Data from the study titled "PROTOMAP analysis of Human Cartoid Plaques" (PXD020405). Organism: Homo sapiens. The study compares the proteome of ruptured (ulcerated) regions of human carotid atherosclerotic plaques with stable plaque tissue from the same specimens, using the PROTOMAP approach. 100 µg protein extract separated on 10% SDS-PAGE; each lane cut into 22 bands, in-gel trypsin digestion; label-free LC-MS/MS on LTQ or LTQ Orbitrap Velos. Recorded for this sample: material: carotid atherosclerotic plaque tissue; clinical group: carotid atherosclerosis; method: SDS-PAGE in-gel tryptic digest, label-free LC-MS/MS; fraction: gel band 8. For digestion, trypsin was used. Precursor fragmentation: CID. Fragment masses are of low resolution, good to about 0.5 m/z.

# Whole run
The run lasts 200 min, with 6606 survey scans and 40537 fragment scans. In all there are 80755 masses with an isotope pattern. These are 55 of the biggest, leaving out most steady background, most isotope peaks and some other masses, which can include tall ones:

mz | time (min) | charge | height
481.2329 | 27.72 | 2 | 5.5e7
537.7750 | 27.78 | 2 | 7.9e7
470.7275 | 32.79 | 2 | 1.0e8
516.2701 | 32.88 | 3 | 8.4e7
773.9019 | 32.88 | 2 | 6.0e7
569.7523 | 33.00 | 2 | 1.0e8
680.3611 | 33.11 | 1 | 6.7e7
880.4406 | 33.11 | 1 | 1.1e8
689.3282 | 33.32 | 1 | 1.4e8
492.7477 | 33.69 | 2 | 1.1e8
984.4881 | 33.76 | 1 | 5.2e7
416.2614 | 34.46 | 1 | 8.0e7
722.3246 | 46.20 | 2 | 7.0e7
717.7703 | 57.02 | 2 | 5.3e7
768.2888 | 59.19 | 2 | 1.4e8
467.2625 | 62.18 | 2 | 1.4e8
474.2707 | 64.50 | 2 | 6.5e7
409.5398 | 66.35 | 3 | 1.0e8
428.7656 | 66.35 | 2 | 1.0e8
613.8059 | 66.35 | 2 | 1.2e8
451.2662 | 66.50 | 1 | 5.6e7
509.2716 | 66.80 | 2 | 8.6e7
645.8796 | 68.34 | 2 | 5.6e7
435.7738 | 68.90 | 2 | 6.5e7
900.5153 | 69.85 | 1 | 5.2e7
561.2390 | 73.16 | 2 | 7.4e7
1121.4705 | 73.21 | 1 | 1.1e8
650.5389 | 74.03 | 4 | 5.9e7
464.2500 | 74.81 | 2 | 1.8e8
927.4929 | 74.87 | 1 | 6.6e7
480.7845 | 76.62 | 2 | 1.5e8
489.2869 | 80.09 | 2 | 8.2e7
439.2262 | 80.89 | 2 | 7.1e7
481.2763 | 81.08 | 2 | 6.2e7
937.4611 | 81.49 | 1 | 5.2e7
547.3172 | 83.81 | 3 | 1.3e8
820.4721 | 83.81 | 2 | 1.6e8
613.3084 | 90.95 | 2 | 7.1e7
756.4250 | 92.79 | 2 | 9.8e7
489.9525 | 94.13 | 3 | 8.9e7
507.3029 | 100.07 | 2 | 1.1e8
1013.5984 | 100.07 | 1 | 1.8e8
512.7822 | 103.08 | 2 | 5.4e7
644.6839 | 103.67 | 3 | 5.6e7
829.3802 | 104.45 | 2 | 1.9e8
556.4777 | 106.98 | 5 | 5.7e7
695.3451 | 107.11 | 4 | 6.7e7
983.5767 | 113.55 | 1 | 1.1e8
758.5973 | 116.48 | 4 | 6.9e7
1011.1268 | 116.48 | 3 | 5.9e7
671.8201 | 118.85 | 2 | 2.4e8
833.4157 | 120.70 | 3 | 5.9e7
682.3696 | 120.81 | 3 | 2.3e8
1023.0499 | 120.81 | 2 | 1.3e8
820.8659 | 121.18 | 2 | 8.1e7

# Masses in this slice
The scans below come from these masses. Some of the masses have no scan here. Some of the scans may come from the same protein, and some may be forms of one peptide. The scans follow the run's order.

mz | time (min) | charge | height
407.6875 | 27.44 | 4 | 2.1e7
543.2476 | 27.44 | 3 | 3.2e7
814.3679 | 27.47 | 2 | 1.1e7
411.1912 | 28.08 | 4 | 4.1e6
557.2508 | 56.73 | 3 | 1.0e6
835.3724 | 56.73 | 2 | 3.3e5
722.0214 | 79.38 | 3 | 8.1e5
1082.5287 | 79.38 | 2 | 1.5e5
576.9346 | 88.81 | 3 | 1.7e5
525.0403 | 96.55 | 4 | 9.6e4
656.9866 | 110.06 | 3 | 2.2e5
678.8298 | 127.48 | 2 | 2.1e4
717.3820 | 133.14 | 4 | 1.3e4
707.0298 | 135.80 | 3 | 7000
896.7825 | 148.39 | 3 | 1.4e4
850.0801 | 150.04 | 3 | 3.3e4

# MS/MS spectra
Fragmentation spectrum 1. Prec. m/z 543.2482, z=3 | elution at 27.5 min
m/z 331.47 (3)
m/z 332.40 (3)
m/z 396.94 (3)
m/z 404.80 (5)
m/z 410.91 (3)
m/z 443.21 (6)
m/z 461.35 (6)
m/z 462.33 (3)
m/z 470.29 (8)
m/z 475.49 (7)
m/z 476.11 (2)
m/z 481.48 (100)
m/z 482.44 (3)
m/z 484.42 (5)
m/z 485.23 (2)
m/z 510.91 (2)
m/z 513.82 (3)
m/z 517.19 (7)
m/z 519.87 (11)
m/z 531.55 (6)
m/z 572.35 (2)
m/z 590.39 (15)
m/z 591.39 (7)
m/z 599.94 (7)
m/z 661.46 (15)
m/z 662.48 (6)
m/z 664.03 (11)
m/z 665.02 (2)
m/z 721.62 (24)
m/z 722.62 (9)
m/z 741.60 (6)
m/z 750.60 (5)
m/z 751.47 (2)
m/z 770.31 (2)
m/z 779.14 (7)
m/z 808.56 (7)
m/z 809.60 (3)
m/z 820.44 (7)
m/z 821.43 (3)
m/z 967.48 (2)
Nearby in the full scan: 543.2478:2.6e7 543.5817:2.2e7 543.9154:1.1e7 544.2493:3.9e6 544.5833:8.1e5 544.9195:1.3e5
Candidate peptides:
1. ADDKETC(+57.02)FAEEGKK, 99%
Marked peaks: 481.48 is y12+++, 721.62 is y12++, 590.39 is y5, 661.46 is y6, 664.03 is y11++, 519.87 is b9++ or y13+++, 599.94 is y10++, 820.44 is b7, 808.56 is y7, 779.14 is y13++, 591.39 is y5 13C, 741.60 is b13++, 662.48 is y6 13C, 461.35 is y4, 404.80 is y7++, 484.42 is b8++, 332.40 is y3, 809.60 is y7 13C, 821.43 is b7 13C, 410.91 is b7++, 572.35 is y5-H2O, 967.48 is b8

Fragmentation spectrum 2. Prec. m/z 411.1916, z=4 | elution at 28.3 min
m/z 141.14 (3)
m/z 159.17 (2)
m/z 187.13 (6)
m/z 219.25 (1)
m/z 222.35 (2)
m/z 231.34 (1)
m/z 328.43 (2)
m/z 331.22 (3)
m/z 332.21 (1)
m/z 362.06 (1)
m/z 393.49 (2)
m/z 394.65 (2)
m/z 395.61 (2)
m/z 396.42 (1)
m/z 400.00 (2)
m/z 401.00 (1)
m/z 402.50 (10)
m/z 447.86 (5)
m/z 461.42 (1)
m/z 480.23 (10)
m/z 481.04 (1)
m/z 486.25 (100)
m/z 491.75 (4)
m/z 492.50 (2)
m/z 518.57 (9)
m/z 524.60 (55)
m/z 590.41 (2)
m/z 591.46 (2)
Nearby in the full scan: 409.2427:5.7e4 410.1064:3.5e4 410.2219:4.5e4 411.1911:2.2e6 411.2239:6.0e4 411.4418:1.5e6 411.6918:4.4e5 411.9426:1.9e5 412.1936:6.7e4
Candidate peptides:
1. ADDKETC(+71.04)FAEEGKK, 70%
2. other, 30%
Marked peaks: 486.25 is y12+++, 524.60 is y13+++, 480.23 is y12-H2O+++, 518.57 is y13-H2O+++ or b9-NH3++, 187.13 is b2, 447.86 is y11+++, 590.41 is y5

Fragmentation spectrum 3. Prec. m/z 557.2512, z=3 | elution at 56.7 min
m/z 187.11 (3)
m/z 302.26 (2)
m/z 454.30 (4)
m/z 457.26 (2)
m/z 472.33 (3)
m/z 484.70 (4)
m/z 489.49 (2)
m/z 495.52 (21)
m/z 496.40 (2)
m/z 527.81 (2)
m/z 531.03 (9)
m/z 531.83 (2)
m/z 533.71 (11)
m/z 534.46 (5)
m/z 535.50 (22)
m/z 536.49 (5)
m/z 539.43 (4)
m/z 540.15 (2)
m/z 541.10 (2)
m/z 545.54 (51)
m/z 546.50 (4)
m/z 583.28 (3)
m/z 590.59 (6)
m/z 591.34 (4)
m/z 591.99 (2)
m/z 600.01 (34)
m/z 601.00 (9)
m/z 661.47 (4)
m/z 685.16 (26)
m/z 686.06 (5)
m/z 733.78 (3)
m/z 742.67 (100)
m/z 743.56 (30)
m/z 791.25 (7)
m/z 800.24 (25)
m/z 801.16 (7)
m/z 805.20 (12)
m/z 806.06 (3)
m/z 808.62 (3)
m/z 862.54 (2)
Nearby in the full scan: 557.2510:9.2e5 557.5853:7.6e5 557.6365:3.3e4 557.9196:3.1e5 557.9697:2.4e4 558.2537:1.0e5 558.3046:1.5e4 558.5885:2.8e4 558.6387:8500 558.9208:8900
Relative to scan 1, this peptide measures about 42.01 Da heavier. Shared peaks include that scan's y5, y6, y7 and y10++. Moved by the same mass, divided by the ion's charge: that scan's b7 to 862.54, y11++ to 685.16, y12++ to 742.67, y12+++ to 495.52, y13++ to 800.24.
Candidate peptides:
1. ADDK(+42.01)ETC(+57.02)FAEEGKK, 90%
Marked peaks: 742.67 is y12++, 600.01 is y10++, 685.16 is y11++, 800.24 is y13++, 535.50 is y9++, 495.52 is y12+++, 533.71 is y13+++, 590.59 is y5, 454.30 is b4-H2O, 661.47 is y6, 808.62 is y7, 187.11 is b2, 472.33 is b4, 583.28 is b5-H2O, 302.26 is b3, 862.54 is b7

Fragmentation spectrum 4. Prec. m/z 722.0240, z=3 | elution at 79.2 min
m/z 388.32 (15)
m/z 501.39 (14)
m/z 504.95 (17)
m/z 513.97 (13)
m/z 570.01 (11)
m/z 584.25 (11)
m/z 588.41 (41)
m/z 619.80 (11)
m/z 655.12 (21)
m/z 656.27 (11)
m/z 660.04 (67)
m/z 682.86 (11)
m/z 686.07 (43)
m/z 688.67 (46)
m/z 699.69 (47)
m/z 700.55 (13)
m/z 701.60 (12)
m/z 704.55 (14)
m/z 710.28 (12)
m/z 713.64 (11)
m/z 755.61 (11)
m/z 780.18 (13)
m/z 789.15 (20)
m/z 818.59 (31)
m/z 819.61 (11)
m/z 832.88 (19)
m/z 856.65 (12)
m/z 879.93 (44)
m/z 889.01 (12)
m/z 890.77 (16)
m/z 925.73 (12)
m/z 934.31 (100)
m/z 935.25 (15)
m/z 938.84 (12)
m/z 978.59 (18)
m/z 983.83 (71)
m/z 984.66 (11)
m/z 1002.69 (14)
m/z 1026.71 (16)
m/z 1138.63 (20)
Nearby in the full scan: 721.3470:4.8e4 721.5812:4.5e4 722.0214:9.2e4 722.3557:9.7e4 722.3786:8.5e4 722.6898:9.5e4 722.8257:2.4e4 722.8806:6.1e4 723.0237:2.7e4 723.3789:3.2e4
Candidate peptides:
1. TPVSDRVTK(+42.01)C(+57.02)C(+57.02)TESLVNR, 90%
Marked peaks: 934.31 is y15++, 983.83 is y16++, 688.67 is y17+++, 879.93 is b15-H2O++, 588.41 is y5, 818.59 is y7, 655.12 is y10++, 1138.63 is y9, 789.15 is b13++, 978.59 is y8, 504.95 is b9-H2O++, 890.77 is y14++, 1026.71 is b9, 388.32 is y3, 501.39 is y4, 513.97 is b9++, 780.18 is b13-H2O++, 938.84 is b16++, 856.65 is b8, 889.01 is b15++, 570.01 is y9++, 819.61 is y7 13C

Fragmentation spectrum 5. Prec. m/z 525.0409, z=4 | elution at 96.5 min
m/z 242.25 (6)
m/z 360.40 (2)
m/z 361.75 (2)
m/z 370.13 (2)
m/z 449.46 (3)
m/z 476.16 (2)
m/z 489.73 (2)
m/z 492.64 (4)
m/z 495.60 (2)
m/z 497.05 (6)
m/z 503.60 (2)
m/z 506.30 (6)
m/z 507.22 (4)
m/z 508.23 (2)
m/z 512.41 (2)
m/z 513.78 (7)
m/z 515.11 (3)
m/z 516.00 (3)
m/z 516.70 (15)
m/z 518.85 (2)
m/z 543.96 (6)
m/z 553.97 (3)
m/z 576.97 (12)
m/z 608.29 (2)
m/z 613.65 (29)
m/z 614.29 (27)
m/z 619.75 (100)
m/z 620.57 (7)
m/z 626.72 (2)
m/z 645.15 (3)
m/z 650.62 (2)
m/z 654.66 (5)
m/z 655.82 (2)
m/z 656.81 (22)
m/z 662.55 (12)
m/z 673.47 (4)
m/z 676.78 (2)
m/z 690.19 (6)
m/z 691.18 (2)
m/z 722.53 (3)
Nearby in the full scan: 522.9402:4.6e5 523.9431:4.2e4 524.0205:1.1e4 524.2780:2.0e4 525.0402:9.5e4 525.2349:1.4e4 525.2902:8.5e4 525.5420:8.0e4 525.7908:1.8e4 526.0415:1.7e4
Candidate peptides:
1. LQQVLHAGSGPC(+71.04)LPHLLSR, 35%
2. other, 65%
Marked peaks: 619.75 is y17+++, 576.97 is y16+++, 242.25 is b2, 722.53 is y6, 553.97 is y9++, 370.13 is b3

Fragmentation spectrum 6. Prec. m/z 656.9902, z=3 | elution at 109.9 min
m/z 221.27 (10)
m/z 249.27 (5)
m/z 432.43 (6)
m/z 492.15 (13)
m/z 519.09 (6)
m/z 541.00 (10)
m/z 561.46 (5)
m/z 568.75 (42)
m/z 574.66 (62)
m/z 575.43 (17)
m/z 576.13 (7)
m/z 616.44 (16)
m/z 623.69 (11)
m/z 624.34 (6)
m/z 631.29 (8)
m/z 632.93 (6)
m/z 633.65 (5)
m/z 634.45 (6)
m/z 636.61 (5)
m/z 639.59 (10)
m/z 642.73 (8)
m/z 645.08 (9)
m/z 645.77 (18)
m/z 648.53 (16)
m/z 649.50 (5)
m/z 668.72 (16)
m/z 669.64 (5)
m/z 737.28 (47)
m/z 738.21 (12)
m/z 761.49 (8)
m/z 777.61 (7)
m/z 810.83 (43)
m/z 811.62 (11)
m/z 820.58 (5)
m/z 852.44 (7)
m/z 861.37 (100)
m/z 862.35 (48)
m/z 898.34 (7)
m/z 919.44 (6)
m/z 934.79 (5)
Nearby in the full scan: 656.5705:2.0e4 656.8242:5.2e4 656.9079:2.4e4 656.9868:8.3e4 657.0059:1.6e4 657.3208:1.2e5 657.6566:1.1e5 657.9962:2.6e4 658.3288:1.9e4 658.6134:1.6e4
Candidate peptides: no peptide assigned

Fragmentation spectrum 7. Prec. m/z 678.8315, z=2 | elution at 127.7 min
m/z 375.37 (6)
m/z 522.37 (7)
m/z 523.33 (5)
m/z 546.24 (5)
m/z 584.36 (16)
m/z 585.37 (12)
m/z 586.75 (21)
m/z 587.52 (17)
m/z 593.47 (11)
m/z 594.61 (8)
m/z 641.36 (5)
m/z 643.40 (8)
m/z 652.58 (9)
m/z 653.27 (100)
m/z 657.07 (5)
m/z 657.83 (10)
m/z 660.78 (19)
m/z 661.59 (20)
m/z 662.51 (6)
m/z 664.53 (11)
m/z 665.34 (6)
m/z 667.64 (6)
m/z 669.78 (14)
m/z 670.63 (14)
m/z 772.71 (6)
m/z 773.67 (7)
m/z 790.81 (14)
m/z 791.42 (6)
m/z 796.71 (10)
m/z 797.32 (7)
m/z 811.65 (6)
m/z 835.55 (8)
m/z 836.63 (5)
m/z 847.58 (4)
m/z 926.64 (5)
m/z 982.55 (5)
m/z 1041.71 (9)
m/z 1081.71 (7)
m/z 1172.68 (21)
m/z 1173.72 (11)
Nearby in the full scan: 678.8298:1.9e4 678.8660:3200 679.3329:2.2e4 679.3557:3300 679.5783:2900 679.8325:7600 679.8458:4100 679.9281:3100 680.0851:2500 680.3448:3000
Candidate peptides: none found

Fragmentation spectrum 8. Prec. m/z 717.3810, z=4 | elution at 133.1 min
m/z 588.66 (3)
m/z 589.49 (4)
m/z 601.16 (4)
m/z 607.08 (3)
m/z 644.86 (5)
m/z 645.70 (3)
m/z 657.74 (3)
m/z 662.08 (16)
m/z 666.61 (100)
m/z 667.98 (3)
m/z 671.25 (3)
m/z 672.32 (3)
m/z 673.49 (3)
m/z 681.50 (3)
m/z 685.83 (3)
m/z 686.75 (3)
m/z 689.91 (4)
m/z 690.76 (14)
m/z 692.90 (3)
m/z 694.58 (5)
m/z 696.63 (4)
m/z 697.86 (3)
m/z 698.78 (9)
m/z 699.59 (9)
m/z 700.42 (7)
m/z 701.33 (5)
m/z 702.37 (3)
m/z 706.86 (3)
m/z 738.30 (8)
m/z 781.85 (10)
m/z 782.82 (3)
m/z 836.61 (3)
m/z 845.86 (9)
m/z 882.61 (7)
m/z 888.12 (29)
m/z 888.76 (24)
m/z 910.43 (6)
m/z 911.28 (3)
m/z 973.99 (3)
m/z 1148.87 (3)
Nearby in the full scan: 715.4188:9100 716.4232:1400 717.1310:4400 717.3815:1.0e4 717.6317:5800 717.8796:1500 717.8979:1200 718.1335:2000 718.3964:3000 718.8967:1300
Candidate peptides:
1. GFPIKEDFLEQSEQLFGAKPVSLTGK via the M+1 peak, 45%
2. GFPIKEDFLEQSEQ(+0.98)LFGAKPVSLTGK, 25%
3. GFPIKEDFLEQ(+0.98)SEQLFGAKPVSLTGK, 15%
4. other, 15%
Marked peaks (first sequence): 888.12 is y24+++ or b24+++, 781.85 is y15++ or b21-H2O+++, 845.86 is y16++, 738.30 is y14++, 673.49 is y13++

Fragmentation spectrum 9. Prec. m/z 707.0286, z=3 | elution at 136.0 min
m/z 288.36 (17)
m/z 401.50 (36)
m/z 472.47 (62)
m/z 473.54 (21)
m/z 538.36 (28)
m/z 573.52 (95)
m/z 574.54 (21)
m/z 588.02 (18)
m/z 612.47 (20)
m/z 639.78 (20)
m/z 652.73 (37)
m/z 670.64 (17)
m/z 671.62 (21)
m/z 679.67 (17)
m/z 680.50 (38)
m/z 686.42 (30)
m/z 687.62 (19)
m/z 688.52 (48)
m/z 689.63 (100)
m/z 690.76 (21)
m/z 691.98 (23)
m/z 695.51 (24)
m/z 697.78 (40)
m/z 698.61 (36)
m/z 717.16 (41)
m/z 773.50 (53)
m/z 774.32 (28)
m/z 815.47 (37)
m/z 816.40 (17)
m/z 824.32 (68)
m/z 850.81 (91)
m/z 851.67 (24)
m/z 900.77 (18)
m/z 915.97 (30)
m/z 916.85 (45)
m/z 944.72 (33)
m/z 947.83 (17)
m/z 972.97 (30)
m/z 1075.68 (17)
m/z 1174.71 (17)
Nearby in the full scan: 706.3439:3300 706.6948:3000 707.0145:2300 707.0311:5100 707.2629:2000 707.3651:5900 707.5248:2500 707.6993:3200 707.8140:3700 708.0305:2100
Candidate peptides:
1. LAGQLESM(+15.99)NDVEELTALLR via the M+1 peak, 70%
2. LAGQLESM(+15.99)N(+0.98)DVEELTALLR, 15%
3. other, 15%
Marked peaks (first sequence): 573.52 is y5, 850.81 is b16-H2O++, 824.32 is b15++, 472.47 is y4, 773.50 is b14++, 717.16 is b13++, 652.73 is b12++, 815.47 is y7, 401.50 is y3, 944.72 is y8, 915.97 is b17++, 686.42 is y6, 972.97 is b18++, 538.36 is b10++, 574.54 is y5 13C, 473.54 is y4 13C, 612.47 is b6, 588.02 is b11++, 288.36 is y2, 816.40 is y7 13C, 1174.71 is b11, 1075.68 is b10

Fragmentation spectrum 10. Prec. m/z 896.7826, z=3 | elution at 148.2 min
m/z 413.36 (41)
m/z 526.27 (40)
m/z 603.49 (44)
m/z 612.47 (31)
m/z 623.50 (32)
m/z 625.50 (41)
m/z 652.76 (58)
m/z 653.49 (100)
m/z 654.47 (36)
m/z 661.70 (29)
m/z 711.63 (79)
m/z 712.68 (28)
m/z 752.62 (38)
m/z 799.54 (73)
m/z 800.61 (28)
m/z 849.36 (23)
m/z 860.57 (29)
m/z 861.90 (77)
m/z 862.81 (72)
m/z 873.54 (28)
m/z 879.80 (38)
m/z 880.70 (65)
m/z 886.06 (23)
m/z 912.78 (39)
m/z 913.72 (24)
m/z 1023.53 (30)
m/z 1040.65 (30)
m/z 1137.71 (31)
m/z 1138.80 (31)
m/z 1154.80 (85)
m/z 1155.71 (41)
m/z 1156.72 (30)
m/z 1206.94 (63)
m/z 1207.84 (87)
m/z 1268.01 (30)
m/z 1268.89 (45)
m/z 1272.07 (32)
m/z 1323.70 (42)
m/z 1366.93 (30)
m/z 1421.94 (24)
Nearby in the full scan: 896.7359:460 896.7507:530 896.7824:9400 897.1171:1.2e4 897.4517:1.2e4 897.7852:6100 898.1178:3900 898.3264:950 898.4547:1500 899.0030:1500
Candidate peptides:
1. RMPC(+57.02)AEDYLSVVLNQLC(+71.04)VLHEK, 75%
2. other, 25%
Marked peaks: 1154.80 is y9, 711.63 is b12++, 799.54 is y6, 413.36 is y3, 1155.71 is y9 13C, 625.50 is y5, 526.27 is y4, 912.78 is y7, 1272.07 is b21++, 1138.80 is b19++, 612.47 is b10++, 1268.01 is y10, 1366.93 is y11, 1023.53 is b8, 1040.65 is y8, 661.70 is b11++, 860.57 is b7, 800.61 is y6 13C, 1421.94 is b12, 913.72 is y7 13C

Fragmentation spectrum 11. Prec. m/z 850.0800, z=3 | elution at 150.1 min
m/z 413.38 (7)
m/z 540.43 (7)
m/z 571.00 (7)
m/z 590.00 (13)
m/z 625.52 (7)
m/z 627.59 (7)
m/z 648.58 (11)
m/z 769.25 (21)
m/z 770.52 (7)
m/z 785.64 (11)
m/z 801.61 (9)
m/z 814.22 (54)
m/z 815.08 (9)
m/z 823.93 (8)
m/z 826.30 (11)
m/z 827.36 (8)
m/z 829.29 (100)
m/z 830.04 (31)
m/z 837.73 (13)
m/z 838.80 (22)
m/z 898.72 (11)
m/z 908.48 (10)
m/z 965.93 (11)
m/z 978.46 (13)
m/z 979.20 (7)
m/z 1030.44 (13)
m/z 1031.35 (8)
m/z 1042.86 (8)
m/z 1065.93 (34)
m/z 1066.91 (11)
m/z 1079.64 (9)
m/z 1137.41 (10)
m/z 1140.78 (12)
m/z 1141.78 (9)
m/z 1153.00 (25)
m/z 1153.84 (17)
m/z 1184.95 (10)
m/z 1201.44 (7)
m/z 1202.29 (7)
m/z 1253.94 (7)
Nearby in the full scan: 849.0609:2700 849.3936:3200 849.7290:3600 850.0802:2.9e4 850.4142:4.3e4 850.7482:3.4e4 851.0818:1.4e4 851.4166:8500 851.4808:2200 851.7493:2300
Candidate peptides:
1. M(+15.99)PC(+71.04)AEDYLSVVLNQLC(+57.02)VLHEK, 70%
2. MP(+15.99)C(+71.04)AEDYLSVVLNQLC(+57.02)VLHEK, 15%
3. other, 15%
Same sequence; the site is what is uncertain.
Marked peaks (first sequence): 1065.93 is y18++, 1153.00 is y19++, 1030.44 is y17++, 590.00 is b10-H2O++, 1140.78 is y9, 648.58 is b11++, 826.30 is b14++, 898.72 is y7, 965.93 is y16++, 785.64 is y6, 1137.41 is b19++, 908.48 is y15++, 1141.78 is y9 13C, 1079.64 is b9-H2O, 413.38 is y3, 1253.94 is y10, 571.00 is y9++, 1201.44 is y20++, 625.52 is y5, 627.59 is y10++

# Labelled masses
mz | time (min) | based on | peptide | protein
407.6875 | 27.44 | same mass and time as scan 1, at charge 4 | ADDKETC(+57.02)FAEEGKK | ALB
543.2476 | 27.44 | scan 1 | ADDKETC(+57.02)FAEEGKK | ALB
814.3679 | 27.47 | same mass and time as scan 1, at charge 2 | ADDKETC(+57.02)FAEEGKK | ALB
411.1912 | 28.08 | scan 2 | ADDKETC(+71.04)FAEEGKK (uncertain) | ALB, if the peptide is right
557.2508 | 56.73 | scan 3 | ADDK(+42.01)ETC(+57.02)FAEEGKK | ALB
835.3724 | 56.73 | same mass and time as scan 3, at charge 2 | ADDK(+42.01)ETC(+57.02)FAEEGKK | ALB
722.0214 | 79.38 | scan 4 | TPVSDRVTK(+42.01)C(+57.02)C(+57.02)TESLVNR | ALB
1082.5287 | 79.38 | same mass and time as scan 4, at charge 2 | TPVSDRVTK(+42.01)C(+57.02)C(+57.02)TESLVNR | ALB
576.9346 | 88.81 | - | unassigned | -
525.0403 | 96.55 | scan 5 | LQQVLHAGSGPC(+71.04)LPHLLSR (only a guess) | SERPINF2, if the peptide is right
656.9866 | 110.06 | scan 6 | unassigned | -
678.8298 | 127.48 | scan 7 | unassigned | -
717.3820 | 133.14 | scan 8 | GFPIKEDFLEQSEQLFGAKPVSLTGK via the M+1 peak (modification uncertain) | SERPINF2
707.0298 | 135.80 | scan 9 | LAGQLESM(+15.99)NDVEELTALLR via the M+1 peak (modification uncertain) | SMTN
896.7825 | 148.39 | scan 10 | RMPC(+57.02)AEDYLSVVLNQLC(+71.04)VLHEK (uncertain) | ALB, if the peptide is right
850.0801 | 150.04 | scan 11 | M(+15.99)PC(+71.04)AEDYLSVVLNQLC(+57.02)VLHEK (site uncertain) | ALB

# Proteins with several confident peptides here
- Scans 1, 3, 4 and 11: 3 peptides of Albumin (ALB, P02768). These scans cover residues 470-508 and 585-598 of its 609 residues. Scans 2 and 10 may belong here too.